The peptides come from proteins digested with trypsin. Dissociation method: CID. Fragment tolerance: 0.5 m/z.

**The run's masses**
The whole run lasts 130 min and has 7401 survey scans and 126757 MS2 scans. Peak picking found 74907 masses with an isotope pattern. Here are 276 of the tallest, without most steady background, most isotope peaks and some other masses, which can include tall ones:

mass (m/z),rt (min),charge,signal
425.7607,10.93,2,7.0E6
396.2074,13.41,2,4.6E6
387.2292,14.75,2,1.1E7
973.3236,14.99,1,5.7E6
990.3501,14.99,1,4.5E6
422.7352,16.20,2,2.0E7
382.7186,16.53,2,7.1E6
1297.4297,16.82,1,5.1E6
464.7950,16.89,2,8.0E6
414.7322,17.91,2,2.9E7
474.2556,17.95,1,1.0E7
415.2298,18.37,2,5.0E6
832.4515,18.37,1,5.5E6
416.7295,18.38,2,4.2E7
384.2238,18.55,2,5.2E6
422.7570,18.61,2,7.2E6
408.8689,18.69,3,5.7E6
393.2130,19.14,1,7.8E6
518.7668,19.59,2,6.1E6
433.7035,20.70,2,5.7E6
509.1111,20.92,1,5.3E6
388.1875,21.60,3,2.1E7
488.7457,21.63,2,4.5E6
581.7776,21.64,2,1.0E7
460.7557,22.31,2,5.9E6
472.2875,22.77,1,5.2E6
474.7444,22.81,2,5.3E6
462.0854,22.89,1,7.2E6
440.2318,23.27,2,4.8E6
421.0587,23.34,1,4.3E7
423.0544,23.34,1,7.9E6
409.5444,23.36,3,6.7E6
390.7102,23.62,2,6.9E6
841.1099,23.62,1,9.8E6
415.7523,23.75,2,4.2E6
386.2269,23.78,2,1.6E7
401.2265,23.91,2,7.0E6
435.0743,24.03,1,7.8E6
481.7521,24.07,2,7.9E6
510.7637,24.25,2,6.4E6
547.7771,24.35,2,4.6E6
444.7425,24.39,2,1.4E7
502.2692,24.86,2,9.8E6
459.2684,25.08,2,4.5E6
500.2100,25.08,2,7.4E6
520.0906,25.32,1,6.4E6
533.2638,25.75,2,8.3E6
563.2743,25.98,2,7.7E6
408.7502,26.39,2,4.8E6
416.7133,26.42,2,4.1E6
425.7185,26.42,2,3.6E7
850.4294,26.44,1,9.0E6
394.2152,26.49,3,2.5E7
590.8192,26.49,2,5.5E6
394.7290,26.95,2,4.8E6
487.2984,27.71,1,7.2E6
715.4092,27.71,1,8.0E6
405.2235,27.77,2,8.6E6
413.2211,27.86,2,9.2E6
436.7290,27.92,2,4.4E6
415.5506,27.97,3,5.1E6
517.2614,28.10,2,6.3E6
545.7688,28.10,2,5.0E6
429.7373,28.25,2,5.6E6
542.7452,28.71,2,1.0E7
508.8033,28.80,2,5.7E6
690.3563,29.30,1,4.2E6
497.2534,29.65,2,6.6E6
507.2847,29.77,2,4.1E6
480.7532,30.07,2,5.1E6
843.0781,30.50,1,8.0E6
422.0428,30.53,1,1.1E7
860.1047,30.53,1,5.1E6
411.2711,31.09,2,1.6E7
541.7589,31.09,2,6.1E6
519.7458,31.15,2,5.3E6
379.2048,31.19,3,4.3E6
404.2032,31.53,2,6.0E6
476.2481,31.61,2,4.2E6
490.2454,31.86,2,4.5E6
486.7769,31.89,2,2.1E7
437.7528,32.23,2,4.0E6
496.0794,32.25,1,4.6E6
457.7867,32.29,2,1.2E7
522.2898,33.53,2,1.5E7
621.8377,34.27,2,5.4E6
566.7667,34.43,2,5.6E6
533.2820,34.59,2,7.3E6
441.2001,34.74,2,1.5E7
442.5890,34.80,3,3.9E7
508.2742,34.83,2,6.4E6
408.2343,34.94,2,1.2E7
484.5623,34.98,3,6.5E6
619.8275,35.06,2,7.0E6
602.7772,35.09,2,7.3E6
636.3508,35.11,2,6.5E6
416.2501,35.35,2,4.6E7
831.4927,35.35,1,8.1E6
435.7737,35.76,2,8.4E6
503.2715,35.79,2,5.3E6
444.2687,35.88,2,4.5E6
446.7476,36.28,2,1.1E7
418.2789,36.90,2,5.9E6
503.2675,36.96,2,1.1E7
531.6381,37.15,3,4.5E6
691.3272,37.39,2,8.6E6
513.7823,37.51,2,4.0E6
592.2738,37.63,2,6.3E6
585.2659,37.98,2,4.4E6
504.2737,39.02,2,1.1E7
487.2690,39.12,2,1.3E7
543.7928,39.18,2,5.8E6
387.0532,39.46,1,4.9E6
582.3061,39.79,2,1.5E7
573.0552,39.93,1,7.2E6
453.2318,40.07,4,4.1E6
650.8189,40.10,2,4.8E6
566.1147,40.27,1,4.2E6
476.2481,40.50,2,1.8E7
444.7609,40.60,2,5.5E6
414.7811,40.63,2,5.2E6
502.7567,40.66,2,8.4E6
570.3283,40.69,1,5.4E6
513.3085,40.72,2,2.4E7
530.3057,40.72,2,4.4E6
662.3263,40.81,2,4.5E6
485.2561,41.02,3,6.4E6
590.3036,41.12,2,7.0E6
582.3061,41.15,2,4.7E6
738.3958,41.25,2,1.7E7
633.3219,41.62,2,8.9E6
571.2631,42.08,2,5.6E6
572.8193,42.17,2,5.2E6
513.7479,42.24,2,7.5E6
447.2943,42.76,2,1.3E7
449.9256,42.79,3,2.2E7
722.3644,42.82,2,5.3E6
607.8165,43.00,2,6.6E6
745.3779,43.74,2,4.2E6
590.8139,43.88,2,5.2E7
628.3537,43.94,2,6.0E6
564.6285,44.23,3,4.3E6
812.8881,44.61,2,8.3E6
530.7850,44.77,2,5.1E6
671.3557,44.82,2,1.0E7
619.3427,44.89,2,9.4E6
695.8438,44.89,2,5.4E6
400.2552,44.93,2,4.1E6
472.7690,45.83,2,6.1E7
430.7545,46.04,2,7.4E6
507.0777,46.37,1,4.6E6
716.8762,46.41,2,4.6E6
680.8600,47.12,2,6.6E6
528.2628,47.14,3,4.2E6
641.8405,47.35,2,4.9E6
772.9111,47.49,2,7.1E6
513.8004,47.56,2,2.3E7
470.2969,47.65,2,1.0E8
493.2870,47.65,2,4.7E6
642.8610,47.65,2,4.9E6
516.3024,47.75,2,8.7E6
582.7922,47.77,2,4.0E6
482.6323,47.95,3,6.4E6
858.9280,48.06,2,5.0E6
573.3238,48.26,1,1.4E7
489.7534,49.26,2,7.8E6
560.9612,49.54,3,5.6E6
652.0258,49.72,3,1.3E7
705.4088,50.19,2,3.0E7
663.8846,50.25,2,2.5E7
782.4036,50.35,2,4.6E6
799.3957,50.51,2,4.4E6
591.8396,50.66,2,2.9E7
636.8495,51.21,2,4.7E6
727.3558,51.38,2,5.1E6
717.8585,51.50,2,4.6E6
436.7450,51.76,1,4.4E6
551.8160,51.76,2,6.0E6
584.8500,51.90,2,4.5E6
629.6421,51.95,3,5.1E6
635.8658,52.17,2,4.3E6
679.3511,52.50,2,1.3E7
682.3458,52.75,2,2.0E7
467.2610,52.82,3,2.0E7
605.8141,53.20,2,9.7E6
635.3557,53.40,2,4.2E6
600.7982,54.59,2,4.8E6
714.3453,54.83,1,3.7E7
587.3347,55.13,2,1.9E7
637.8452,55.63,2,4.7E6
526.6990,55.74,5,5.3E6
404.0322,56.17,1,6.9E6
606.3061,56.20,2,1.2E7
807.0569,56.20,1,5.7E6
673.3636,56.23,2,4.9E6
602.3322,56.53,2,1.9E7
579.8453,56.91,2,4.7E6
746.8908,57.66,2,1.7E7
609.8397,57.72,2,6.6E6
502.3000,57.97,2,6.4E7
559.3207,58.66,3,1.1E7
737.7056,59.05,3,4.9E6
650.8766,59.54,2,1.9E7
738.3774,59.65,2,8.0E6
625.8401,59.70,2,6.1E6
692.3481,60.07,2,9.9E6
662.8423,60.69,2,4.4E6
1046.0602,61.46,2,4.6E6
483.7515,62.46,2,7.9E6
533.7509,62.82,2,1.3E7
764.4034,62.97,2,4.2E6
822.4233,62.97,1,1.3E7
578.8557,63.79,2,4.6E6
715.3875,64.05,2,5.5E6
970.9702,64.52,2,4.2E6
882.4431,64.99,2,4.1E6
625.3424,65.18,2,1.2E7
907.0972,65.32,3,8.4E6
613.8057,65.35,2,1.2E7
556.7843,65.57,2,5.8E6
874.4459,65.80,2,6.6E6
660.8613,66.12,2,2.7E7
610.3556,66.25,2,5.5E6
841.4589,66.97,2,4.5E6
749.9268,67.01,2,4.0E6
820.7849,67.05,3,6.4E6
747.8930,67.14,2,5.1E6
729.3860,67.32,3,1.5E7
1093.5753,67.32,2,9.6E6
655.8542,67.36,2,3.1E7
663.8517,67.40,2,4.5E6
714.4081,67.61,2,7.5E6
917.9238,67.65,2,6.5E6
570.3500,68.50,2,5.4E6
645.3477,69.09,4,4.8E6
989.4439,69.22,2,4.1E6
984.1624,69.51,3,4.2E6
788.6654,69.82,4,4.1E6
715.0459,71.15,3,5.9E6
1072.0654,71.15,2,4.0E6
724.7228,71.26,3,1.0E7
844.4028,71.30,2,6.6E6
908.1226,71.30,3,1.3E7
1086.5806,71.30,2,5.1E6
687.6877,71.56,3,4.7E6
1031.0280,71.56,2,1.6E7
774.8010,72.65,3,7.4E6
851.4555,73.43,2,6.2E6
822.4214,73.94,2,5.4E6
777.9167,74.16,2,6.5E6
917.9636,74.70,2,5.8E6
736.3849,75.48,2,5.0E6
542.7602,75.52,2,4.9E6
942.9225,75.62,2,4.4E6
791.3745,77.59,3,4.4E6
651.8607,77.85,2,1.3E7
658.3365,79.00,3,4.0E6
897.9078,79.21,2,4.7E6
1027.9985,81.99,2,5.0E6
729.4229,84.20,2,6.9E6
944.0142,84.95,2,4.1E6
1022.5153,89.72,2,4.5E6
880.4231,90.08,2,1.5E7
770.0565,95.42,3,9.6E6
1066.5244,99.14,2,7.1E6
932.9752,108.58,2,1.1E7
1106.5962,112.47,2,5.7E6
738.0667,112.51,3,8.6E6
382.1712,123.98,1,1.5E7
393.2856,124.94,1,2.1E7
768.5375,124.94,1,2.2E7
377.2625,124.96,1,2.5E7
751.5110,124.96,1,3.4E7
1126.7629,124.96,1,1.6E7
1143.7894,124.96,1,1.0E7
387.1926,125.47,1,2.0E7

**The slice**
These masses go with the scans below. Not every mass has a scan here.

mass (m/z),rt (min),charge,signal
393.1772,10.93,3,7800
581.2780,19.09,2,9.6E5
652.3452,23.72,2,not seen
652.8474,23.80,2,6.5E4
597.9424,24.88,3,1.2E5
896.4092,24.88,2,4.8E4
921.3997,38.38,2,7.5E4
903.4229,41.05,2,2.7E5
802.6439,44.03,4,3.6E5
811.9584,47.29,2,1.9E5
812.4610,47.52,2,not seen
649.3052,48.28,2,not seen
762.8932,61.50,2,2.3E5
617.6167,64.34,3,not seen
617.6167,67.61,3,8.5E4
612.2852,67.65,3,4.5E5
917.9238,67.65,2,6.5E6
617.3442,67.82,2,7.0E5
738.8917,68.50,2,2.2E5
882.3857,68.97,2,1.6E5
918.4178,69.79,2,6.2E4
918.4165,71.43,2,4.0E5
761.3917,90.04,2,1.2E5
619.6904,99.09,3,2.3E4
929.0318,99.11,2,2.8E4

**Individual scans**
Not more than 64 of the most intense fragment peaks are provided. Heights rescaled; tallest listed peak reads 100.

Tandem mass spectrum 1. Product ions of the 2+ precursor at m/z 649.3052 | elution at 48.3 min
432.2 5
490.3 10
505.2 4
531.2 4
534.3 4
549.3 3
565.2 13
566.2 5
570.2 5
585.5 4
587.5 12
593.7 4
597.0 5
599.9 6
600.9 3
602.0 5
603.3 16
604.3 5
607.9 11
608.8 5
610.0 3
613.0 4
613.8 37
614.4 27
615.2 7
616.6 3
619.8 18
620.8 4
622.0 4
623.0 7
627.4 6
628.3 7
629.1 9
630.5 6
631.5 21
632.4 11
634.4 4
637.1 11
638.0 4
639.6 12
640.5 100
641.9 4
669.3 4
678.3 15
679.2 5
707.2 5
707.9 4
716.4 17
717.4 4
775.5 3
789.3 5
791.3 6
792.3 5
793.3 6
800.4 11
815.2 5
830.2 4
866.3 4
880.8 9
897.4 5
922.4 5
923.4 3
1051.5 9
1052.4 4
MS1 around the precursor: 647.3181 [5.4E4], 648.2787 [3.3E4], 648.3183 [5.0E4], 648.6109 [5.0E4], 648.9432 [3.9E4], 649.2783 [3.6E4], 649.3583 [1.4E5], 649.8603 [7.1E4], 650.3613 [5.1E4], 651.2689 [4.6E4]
Interpretation: VFEEDFVQER
Confidence: confident
Fragment assignments:
640.5	prec-H2O++
678.3	y5
1051.5	y8
793.3	y6
432.2	y3
922.4	y7
679.2	y5 iso1
505.2	b4
531.2	y4
1052.4	y8 iso1
866.3	b7
923.4	y7 iso1

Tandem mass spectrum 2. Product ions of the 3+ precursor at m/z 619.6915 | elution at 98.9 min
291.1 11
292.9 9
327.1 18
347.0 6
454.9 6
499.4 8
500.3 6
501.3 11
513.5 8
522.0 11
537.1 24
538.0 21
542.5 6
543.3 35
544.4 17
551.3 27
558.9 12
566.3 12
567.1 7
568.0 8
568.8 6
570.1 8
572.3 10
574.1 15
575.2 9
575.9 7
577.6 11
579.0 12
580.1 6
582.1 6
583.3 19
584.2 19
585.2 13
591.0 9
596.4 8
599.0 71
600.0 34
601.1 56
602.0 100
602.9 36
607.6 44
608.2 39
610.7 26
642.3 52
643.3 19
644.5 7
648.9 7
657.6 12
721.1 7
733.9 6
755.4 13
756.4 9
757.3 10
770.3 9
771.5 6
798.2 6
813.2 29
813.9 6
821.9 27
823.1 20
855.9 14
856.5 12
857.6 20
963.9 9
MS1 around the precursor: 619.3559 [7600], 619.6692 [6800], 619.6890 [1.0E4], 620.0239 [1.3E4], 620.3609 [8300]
Interpretation: NVLATLSAVMTIVPELGK via the M+1 peak
Confidence: confident
Fragment assignments:
599.0	b12-H2O++
642.3	y6
607.6	b12++
543.3	y5
551.3	b11++
821.9	y16++
643.3	y6 iso1
327.1	b3
544.4	y5 iso1
755.4	y7
856.5	y8
657.6	b13++
770.3	b8 or b15++
499.4	b5

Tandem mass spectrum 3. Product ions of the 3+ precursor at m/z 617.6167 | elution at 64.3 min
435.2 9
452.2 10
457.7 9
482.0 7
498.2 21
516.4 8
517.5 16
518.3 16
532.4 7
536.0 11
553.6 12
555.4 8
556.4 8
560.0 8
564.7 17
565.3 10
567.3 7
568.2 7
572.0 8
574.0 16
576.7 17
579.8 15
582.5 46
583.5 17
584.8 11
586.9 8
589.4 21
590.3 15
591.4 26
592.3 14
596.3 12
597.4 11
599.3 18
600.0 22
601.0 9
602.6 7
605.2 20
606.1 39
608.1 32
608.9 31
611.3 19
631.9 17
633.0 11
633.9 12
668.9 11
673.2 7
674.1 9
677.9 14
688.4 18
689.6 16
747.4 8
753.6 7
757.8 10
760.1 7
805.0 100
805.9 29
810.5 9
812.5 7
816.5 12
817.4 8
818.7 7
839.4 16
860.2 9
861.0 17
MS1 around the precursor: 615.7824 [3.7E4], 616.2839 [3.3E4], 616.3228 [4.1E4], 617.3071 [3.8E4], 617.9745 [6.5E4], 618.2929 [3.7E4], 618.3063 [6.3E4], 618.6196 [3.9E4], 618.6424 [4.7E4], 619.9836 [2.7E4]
Interpretation: M(ox)TNFYTNFQVDEIGR
Confidence: fairly confident
Fragment assignments:
582.5	b9++
589.4	y5
688.4	y6
631.9	b10++
518.3	b8++
816.5	y7
810.5	b13++
817.4	y7 iso1
673.2	b5

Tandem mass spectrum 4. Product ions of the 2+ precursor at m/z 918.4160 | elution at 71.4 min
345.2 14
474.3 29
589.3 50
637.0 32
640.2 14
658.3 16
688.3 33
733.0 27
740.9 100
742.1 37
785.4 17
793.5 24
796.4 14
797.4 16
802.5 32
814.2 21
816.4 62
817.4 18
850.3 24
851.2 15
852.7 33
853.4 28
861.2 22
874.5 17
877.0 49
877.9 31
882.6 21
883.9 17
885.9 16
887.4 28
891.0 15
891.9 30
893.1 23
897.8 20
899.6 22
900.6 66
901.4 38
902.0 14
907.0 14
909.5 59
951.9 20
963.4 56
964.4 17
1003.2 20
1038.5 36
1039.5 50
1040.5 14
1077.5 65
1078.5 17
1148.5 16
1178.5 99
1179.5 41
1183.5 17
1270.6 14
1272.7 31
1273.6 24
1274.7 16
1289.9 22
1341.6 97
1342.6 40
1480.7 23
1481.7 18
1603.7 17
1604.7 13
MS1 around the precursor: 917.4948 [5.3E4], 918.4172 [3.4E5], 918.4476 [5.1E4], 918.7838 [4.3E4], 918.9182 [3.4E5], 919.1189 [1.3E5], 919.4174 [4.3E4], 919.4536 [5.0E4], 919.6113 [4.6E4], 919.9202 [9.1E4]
Against scan 3, the neutral mass is about 15.01 Da lighter. Shared peaks include scan 3's y5, y6 and y7. Shifted by that mass: that scan's b5 to 658.3.
Interpretation: MTN(deam)FYTNFQVDEIGR
Confidence: fairly confident
Fragment assignments:
1178.5	y10
1341.6	y11
1077.5	y9
816.4	y7
909.5	prec-H2O++
963.4	y8
589.3	y5
1179.5	y10 iso1
1342.6	y11 iso1
688.3	y6
802.5	y13++
474.3	y4
793.5	y13-H2O++
817.4	y7 iso1
1078.5	y9 iso1
964.4	y8 iso1
1603.7	y13
658.3	b5
1148.5	b9
345.2	y3
640.2	b5-H2O

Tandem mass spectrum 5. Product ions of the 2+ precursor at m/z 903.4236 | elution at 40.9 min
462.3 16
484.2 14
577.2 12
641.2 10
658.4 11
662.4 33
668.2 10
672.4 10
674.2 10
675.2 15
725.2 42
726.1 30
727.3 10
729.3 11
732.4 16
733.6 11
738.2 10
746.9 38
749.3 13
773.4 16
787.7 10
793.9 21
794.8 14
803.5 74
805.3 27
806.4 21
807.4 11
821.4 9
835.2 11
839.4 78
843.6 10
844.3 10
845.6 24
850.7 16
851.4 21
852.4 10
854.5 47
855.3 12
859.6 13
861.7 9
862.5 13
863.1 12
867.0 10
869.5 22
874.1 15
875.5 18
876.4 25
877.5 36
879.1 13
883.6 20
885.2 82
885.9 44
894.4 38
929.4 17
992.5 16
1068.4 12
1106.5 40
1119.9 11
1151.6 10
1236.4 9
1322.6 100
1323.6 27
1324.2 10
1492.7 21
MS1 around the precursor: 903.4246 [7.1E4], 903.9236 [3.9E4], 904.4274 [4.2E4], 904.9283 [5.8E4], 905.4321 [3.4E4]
Interpretation: AEIGISENDAGSAESVEK
Confidence: confident
Fragment assignments:
1322.6	y13
803.5	y16++
1106.5	y11
894.4	prec-H2O++
746.9	y15++
877.5	y9
662.4	y6
1323.6	y13 iso1
806.4	y8
1492.7	y15
929.4	b9
992.5	y10
462.3	y4
484.2	b5
749.3	y7
807.4	y8 iso1
672.4	a7

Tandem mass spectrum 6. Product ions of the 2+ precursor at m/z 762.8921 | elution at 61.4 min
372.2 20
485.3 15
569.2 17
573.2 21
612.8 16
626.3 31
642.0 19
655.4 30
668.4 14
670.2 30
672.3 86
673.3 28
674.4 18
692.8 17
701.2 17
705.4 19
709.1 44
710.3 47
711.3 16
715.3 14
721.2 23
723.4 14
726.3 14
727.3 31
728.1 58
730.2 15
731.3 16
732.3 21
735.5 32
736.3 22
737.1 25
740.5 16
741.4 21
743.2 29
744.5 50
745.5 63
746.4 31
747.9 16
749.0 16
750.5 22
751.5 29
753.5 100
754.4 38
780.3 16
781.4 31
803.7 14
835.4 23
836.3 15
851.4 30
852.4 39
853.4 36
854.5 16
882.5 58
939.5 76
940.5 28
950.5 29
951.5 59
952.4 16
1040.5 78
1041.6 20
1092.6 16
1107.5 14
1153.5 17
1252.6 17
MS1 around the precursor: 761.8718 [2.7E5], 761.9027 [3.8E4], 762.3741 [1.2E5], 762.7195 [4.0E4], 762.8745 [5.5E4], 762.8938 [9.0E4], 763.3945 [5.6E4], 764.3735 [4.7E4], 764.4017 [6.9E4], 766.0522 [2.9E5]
Interpretation: WNALTGPIPDDVAR
Confidence: confident
Fragment assignments:
753.5	prec-H2O++
672.3	y6
1040.5	y10
939.5	y9
882.5	y8
626.3	b6-NH3
670.2	y13++
950.5	b9
940.5	y9 iso1
673.3	y6 iso1
835.4	b8-H2O
372.2	b3
1041.6	y10 iso1
569.2	b5-NH3
1153.5	y11
740.5	b7
612.8	y12++
836.3	b8-H2O iso1
485.3	b4
723.4	b7-NH3

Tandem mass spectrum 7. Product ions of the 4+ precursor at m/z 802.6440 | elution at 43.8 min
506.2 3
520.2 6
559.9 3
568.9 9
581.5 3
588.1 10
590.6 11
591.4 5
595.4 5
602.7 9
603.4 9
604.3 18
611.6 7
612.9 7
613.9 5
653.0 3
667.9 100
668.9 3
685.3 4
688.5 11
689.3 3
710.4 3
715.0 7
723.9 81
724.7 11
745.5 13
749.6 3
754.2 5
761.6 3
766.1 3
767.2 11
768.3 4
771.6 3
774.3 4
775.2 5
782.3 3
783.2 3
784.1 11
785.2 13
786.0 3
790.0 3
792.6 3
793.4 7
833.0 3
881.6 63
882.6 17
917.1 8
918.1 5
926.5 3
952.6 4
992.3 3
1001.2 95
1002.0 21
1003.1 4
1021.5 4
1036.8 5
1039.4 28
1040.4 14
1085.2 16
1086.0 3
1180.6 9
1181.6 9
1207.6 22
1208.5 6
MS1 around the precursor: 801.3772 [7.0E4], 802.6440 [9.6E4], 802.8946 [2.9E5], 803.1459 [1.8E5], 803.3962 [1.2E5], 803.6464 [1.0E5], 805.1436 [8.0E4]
Interpretation: DTEGEHVTGLPAPAAPASVQTHHDTDVVVEK
Confidence: fairly confident
Fragment assignments:
667.9	y19+++
1001.2	y19++
723.9	b15++ or y21+++
881.6	y16++
1039.4	b10
1207.6	b12
604.3	b12++
1085.2	y21++
1040.4	b10 iso1
688.5	y6 or b14++
588.1	y16+++
568.9	b11++
917.1	y17++
1208.5	b12 iso1
952.6	y18++
833.0	y15++
926.5	b9

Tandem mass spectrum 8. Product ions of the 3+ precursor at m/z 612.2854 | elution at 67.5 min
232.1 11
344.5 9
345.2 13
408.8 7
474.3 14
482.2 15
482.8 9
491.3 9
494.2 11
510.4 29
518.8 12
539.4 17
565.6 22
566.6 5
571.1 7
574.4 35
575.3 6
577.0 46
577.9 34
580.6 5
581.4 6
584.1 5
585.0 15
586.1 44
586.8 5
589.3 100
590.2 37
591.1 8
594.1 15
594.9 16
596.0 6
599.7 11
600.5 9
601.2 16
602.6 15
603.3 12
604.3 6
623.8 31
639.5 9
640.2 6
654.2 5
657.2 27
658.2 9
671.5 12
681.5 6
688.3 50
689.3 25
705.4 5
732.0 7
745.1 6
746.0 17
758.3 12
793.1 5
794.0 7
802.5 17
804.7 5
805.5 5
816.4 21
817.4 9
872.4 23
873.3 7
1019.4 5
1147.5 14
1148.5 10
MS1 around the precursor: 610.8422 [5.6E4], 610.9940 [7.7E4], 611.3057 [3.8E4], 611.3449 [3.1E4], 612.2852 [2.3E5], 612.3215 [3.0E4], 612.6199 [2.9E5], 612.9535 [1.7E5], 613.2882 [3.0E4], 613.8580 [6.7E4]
Compared with scan 4, the neutral mass is about 0.98 Da lighter. Recurring here: scan 4's y3, y4, y5, y6 and y7.
Interpretation: MTNFYTNFQVDEIGR
Confidence: confident
Fragment assignments:
589.3	y5
688.3	y6
590.2	y5 iso1
574.4	b9++
623.8	b10++
510.4	b8++
657.2	b5
689.3	y6 iso1
872.4	b7
816.4	y7
539.4	y9++
802.5	b13++
746.0	b12++
482.2	y8++
474.3	y4
1147.5	b9
345.2	y3
758.3	b6
671.5	y11++
494.2	b4
232.1	y2
1148.5	b9 iso1
817.4	y7 iso1
658.2	b5 iso1
408.8	y7++
873.3	b7 iso1
640.2	b5-NH3
745.1	y12++
681.5	b11++
1019.4	b8

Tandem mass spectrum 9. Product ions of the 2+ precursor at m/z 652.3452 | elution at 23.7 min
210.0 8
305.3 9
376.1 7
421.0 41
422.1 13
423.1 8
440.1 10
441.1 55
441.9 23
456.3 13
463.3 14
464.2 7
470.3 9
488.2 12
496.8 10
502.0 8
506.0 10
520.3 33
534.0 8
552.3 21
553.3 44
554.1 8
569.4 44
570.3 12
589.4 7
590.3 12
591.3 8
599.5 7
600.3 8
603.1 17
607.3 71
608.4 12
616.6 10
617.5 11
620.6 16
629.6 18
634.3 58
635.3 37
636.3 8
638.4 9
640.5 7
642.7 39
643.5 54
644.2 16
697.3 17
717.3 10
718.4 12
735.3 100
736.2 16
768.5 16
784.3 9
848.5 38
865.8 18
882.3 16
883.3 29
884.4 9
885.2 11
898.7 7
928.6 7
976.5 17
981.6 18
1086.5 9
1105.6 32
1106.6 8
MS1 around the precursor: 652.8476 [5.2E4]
Interpretation: VVEQLQSGSASAK
Confidence: confident
Fragment assignments:
735.3	y8
607.3	y7
643.5	prec-H2O++
553.3	y11++
569.4	b5
848.5	y9
520.3	y6
1105.6	y11
552.3	b5-NH3
981.6	b10-H2O
697.3	b6
603.1	y12++
976.5	y10
736.2	y8 iso1
463.3	y5
456.3	b4
590.3	y7-NH3
608.4	y7 iso1
718.4	y8-NH3
570.3	b5 iso1
784.3	b7
1086.5	b11
305.3	y3
1106.6	y11 iso1
928.6	b9
589.4	y7-H2O
376.1	y4

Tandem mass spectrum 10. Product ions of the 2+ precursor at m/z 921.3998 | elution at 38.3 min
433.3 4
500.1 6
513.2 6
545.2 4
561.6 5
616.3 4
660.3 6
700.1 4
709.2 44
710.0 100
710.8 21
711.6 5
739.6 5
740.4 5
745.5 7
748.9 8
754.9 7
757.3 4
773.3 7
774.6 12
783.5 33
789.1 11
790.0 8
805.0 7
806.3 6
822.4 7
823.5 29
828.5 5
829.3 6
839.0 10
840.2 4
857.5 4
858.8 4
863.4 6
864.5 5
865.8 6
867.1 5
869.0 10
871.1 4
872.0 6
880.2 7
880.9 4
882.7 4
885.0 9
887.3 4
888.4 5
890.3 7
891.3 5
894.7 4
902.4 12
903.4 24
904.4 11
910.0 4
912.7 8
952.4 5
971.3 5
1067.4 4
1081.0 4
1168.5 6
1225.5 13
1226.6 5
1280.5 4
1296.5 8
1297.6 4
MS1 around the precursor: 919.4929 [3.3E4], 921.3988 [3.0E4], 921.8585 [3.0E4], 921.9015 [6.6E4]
Interpretation: IYGPDAGTDYEDNQQR
Confidence: confident
Fragment assignments:
783.5	y14++
1225.5	y10
789.1	y6
1296.5	y11
890.3	b9
1168.5	y9
660.3	y5
1226.6	y10 iso1
952.4	y7
1067.4	y8
545.2	y4
757.3	b8-H2O

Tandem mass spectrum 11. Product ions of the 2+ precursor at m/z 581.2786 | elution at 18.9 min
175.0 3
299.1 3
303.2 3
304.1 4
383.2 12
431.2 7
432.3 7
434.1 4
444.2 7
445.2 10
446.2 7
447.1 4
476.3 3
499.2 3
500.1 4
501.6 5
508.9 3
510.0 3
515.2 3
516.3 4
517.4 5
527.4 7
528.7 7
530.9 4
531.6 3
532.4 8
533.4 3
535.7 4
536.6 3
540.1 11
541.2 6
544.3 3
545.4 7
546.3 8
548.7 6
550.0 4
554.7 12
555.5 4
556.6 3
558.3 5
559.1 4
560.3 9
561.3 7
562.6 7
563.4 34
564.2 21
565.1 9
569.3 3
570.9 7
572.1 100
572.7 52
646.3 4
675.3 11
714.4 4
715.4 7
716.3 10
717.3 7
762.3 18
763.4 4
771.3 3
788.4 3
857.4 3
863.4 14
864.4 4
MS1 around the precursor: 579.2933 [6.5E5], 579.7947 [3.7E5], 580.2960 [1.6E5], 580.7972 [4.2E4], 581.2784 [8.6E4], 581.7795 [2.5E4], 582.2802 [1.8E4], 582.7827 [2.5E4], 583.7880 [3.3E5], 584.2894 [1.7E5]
Interpretation: QGLTSDEGAQR
Confidence: confident
Fragment assignments:
572.1	prec-H2O++
762.3	y7
863.4	y8
383.2	b4-NH3
675.3	y6
560.3	y5
431.2	y4
763.4	y7 iso1
864.4	y8 iso1
788.4	b8
175.0	y1
303.2	y2
299.1	b3
771.3	b8-NH3

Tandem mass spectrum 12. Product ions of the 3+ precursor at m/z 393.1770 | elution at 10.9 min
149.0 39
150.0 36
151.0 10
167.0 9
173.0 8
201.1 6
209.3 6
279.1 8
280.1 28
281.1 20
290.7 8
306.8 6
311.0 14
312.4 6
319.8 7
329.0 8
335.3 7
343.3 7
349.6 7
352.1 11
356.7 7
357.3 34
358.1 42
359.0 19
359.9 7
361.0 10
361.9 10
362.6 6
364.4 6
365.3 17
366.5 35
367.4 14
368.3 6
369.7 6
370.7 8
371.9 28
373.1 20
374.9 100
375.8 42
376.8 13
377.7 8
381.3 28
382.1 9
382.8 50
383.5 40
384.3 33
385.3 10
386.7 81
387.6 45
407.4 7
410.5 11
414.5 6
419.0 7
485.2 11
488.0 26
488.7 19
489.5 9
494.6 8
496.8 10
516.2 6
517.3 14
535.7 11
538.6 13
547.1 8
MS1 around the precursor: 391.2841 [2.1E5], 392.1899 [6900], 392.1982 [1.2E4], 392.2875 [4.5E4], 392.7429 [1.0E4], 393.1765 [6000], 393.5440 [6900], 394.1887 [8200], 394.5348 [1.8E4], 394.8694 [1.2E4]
Interpretation: unassigned

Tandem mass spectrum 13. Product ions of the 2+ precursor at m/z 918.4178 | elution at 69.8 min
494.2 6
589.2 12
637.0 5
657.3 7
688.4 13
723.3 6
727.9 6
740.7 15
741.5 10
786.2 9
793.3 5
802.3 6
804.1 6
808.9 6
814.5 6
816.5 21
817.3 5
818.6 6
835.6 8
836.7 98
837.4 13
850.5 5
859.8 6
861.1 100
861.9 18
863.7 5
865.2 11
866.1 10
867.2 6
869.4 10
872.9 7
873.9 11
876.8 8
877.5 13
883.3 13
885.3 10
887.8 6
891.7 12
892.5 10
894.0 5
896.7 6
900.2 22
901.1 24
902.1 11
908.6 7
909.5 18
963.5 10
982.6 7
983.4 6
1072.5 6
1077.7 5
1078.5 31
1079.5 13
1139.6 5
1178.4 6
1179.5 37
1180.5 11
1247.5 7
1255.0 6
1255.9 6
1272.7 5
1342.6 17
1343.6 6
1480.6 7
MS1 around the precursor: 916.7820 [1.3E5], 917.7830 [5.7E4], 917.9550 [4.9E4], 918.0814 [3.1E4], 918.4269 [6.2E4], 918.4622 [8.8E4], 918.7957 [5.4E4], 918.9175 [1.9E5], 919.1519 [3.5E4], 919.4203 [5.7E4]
Same precursor as scan 4, but 2 min earlier. A modification may sit on another residue here, which would move the fragments between the two sites. Recurring here: that scan's y5, y6, y7, y8 and y13++.
Interpretation: MTNFYTN(deam)FQVDEIGR
Confidence: confident
Fragment assignments:
1179.5	y10
1078.5	y9
816.5	y7
909.5	prec-H2O++
1342.6	y11
1079.5	y9 iso1
688.4	y6
589.2	y5
1180.5	y10 iso1
963.5	y8
1247.5	b10
657.3	b5
1343.6	y11 iso1
802.3	y13++
494.2	b4
817.3	y7 iso1

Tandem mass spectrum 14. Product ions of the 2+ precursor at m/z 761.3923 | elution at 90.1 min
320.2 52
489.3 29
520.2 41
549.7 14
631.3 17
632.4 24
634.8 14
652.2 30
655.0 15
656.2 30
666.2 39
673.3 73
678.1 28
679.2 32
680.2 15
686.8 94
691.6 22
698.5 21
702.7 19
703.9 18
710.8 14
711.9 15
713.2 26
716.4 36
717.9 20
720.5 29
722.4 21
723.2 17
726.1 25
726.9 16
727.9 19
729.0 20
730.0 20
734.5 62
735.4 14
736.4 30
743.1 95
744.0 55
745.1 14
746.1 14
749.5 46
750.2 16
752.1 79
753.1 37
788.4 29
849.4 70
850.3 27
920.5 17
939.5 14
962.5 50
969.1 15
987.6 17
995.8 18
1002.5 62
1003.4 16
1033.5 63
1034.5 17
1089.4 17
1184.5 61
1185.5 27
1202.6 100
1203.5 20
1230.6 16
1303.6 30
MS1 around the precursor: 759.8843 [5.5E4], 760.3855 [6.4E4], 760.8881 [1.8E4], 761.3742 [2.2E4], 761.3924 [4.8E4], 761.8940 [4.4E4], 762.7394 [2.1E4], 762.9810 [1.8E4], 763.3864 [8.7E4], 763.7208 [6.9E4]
Interpretation: NFNIALDDVSITSL
Confidence: confident
Fragment assignments:
1202.6	b11
752.1	prec-H2O++
673.3	b6
849.4	y8
1033.5	y10
1002.5	b9
734.5	y7
320.2	y3
962.5	y9
520.2	y5
656.2	b6-NH3
1303.6	b12
788.4	b7
489.3	b4
850.3	y8 iso1
1203.5	b11 iso1
1034.5	y10 iso1
1089.4	b10
1003.4	b9 iso1
735.4	y7 iso1

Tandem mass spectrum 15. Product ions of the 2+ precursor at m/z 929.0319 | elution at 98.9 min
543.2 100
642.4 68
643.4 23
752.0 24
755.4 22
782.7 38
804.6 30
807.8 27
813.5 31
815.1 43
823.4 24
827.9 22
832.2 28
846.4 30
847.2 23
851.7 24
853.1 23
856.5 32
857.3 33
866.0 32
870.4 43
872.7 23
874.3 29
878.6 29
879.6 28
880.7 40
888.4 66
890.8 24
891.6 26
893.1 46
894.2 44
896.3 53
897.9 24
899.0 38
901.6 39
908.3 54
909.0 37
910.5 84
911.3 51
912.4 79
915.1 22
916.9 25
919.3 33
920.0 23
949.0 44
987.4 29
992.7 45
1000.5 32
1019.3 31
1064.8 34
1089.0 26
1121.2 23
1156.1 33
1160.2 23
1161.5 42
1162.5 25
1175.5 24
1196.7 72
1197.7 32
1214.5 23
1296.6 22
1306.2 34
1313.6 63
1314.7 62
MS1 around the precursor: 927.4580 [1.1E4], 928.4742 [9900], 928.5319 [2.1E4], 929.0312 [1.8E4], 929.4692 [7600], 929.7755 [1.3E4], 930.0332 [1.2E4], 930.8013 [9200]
Interpretation: NVLATLSAVMTIVPELGK via the M+1 peak
Confidence: leaning
Fragment assignments:
543.2	y5
642.4	y6
1313.6	b13
1314.7	b13 iso1
919.3	prec-H2O++
1000.5	b10
856.5	y8
987.4	y9
643.4	y6 iso1
1214.5	b12
1296.6	b13-NH3
755.4	y7

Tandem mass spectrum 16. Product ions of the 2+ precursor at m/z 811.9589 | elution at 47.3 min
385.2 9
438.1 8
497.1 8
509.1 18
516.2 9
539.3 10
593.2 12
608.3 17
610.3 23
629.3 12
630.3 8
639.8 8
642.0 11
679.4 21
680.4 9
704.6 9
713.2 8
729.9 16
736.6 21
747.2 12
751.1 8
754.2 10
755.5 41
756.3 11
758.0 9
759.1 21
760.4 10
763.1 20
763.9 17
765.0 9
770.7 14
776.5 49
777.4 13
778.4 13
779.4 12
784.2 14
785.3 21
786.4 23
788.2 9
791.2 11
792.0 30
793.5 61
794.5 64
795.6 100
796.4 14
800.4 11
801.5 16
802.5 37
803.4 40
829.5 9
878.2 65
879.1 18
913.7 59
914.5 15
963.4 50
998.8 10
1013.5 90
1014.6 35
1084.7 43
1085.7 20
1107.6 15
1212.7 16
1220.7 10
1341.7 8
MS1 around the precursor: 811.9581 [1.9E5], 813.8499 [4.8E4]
Interpretation: LPADQAPTSILIQQK
Confidence: fairly confident
Fragment assignments:
794.5	b8
755.5	y14++
803.4	prec-H2O++
1107.6	b11
629.3	y5
1220.7	b12
516.2	y4
385.2	y3-H2O
829.5	y7
1341.7	y12
497.1	a5

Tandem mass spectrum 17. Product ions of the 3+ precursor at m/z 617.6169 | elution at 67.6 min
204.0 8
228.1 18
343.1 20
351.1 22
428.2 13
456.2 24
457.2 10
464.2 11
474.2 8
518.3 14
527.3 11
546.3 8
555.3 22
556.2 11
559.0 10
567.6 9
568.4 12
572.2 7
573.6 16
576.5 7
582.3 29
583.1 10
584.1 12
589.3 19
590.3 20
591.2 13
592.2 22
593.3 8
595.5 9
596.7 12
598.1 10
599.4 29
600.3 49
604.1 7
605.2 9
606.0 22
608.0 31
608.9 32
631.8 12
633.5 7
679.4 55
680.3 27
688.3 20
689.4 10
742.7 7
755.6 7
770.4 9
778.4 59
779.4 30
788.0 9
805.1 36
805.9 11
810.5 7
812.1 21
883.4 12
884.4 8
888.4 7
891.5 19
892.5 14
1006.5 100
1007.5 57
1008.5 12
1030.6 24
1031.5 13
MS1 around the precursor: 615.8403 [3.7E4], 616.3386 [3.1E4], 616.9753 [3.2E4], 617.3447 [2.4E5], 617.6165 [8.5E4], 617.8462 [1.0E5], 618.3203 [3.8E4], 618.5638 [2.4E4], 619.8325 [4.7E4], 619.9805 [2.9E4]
The same precursor as scan 3, but 3 min later. Recurring here: that scan's b8++, b9++, b10++, b13++, y5 and y6.
Interpretation: M(ox)TNFYTNFQVDEIGR
Confidence: fairly confident
Fragment assignments:
582.3	b9++
456.2	y4-H2O
688.3	y6
589.3	y5
518.3	b8++
631.8	b10++
457.2	y4-H2O iso1
474.2	y4
572.2	y5-NH3
810.5	b13++
888.4	b7

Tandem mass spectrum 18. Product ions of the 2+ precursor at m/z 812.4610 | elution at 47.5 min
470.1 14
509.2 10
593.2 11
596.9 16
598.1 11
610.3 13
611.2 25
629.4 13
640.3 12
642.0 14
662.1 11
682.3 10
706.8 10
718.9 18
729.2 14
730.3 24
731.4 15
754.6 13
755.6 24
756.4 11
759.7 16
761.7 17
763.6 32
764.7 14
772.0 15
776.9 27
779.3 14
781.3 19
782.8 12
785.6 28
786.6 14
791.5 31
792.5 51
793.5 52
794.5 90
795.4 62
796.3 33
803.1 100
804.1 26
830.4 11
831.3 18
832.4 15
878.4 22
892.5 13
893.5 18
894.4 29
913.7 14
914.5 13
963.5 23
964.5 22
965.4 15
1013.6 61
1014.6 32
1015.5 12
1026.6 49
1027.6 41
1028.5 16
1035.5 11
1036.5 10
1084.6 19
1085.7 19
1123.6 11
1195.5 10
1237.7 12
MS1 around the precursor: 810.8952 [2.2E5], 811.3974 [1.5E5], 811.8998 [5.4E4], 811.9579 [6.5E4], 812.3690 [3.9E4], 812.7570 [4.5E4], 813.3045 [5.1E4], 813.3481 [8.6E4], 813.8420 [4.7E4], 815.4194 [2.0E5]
Interpretation: LPADQAPTSILIQQK via the M+1 peak
Confidence: doubtful
Fragment assignments:
803.1	prec-H2O++
794.5	b8
1027.6	y9
755.6	y14++
1028.5	y9 iso1
629.4	y5

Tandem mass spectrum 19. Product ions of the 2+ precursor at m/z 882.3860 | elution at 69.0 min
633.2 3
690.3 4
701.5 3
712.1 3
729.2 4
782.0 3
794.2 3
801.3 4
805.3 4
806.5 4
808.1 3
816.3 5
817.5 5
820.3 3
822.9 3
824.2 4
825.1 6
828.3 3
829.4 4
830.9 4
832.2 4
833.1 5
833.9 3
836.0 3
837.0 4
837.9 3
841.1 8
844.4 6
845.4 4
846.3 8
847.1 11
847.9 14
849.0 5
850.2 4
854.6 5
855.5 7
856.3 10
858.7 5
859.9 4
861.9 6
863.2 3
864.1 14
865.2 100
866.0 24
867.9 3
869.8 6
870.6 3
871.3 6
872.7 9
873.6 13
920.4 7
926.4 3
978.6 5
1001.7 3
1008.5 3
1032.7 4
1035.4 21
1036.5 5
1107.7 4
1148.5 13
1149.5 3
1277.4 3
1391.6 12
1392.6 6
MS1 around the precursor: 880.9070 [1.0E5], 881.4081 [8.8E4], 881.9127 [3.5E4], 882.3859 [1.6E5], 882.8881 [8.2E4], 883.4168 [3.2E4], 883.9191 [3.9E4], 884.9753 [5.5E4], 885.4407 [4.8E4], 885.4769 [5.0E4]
Interpretation: WWNEIDDDGNSVWK
Confidence: fairly confident
Fragment assignments:
1035.4	y9
1148.5	y10
873.6	prec-H2O++
1391.6	y12
920.4	y8
844.4	b6
1392.6	y12 iso1
816.3	a6
1036.5	y9 iso1
690.3	y6
805.3	y7
845.4	b6 iso1
1149.5	y10 iso1
633.2	y5

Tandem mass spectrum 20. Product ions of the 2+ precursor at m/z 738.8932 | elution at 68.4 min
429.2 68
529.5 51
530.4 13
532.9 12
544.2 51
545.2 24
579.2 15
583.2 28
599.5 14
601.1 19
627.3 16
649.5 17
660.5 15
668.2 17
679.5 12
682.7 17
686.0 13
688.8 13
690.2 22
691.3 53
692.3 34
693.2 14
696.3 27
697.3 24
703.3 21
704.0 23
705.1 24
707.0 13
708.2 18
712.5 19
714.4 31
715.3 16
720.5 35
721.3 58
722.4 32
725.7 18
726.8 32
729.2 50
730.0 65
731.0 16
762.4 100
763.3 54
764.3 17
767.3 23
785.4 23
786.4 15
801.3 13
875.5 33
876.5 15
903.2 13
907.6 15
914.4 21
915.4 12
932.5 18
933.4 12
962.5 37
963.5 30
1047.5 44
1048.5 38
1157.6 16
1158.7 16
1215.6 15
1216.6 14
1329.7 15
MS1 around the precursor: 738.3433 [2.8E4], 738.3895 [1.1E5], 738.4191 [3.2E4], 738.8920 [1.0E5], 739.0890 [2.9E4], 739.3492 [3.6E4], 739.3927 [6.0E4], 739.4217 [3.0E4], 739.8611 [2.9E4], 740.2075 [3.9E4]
Interpretation: TALDLSIAFDPANK via the M+1 peak
Confidence: confident
Fragment assignments:
762.4	y7
429.2	y4
763.3	y7 iso1
691.3	y6
544.2	y5
729.2	prec-H2O++
1047.5	b10
962.5	y9
875.5	y8
714.4	b7
583.2	b6-H2O
696.3	b7-H2O
545.2	y5 iso1
767.3	b8-H2O
785.4	b8
914.4	b9-H2O
932.5	b9
715.3	b7 iso1
1329.7	b13
876.5	y8 iso1
786.4	b8 iso1
1215.6	b12
1216.6	b12 iso1
915.4	b9-H2O iso1
933.4	b9 iso1

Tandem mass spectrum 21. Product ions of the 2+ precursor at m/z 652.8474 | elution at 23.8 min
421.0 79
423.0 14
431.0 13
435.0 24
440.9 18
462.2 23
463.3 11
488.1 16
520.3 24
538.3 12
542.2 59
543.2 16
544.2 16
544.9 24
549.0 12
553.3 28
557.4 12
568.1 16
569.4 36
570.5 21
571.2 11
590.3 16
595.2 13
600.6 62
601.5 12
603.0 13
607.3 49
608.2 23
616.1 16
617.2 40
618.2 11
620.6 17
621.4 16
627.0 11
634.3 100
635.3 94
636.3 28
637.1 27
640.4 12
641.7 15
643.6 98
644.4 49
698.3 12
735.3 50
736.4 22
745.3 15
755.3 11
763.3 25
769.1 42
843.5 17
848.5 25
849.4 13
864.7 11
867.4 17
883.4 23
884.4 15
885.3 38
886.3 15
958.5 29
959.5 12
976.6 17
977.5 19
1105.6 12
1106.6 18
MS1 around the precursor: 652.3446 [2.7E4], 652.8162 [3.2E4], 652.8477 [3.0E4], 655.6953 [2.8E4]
Interpretation: VVEQLQSGSASAK via the M+1 peak
Confidence: confident
Fragment assignments:
643.6	prec-H2O++
735.3	y8
607.3	y7
569.4	b5
958.5	y10-H2O
553.3	y11++
848.5	y9
520.3	y6
608.2	y7 iso1
736.4	y8 iso1
976.6	y10
590.3	y7-NH3
849.4	y9 iso1
603.0	y12++
1105.6	y11
463.3	y5

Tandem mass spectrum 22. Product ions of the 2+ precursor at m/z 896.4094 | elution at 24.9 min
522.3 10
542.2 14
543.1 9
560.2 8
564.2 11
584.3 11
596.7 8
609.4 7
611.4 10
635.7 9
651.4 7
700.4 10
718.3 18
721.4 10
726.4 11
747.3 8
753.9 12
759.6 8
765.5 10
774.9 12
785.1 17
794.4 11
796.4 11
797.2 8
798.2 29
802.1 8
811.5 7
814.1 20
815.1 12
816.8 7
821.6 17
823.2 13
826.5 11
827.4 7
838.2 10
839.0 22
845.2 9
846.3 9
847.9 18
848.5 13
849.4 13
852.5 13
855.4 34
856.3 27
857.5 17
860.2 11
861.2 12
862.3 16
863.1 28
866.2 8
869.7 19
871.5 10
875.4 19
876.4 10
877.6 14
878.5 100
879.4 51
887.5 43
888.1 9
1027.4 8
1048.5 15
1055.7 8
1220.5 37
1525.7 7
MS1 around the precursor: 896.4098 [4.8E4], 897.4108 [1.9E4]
Interpretation: EHAAYGDTAESTAGQGVK
Confidence: fairly confident
Fragment assignments:
887.5	prec-H2O++
1220.5	y13
1048.5	y11
726.4	b7-H2O
845.2	b8
1027.4	b10-H2O
747.3	y8
1525.7	y16

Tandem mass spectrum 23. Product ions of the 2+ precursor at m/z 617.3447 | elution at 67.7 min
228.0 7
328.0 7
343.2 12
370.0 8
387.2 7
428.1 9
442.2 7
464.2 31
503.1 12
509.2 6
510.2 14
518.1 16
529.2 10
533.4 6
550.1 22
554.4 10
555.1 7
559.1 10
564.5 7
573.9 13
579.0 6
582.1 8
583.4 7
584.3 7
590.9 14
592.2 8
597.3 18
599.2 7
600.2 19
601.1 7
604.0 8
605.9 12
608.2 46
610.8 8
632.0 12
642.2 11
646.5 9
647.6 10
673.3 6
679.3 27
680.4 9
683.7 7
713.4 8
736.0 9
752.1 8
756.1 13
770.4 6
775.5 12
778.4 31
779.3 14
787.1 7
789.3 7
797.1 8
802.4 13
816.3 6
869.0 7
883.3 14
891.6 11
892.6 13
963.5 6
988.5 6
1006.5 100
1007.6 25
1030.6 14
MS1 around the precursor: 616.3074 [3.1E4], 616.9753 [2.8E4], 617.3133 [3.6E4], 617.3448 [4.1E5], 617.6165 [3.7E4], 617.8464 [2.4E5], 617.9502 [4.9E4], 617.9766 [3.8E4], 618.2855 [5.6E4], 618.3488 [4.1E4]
Interpretation: VQDIVSQIFGK
Confidence: confident
Fragment assignments:
1006.5	y9
608.2	prec-H2O++
464.2	y4
778.4	y7
679.3	y6
1007.6	y9 iso1
779.3	y7 iso1
883.3	b8
1030.6	b9
343.2	b3
642.2	b6
891.6	y8
428.1	a4
680.4	y6 iso1
592.2	y5
228.0	b2
770.4	b7
988.5	y9-H2O

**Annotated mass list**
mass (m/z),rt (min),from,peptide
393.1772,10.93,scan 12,not assigned
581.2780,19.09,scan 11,QGLTSDEGAQR
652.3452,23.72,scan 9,VVEQLQSGSASAK
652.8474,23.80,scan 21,VVEQLQSGSASAK via the M+1 peak
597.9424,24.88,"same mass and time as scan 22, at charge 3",EHAAYGDTAESTAGQGVK
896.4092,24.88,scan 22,EHAAYGDTAESTAGQGVK
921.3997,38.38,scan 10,IYGPDAGTDYEDNQQR
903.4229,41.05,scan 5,AEIGISENDAGSAESVEK
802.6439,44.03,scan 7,DTEGEHVTGLPAPAAPASVQTHHDTDVVVEK
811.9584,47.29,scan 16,LPADQAPTSILIQQK
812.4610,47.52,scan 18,LPADQAPTSILIQQK via the M+1 peak (only a guess)
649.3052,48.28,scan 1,VFEEDFVQER
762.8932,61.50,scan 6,WNALTGPIPDDVAR
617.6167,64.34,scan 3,M(ox)TNFYTNFQVDEIGR
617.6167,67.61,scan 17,M(ox)TNFYTNFQVDEIGR
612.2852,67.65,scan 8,MTNFYTNFQVDEIGR
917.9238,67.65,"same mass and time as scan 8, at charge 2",MTNFYTNFQVDEIGR
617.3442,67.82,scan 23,VQDIVSQIFGK
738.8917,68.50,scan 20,TALDLSIAFDPANK via the M+1 peak
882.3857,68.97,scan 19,WWNEIDDDGNSVWK
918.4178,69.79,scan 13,MTNFYTN(deam)FQVDEIGR
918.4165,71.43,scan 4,MTN(deam)FYTNFQVDEIGR
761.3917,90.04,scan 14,NFNIALDDVSITSL
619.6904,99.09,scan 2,NVLATLSAVMTIVPELGK via the M+1 peak
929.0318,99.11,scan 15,NVLATLSAVMTIVPELGK via the M+1 peak (uncertain)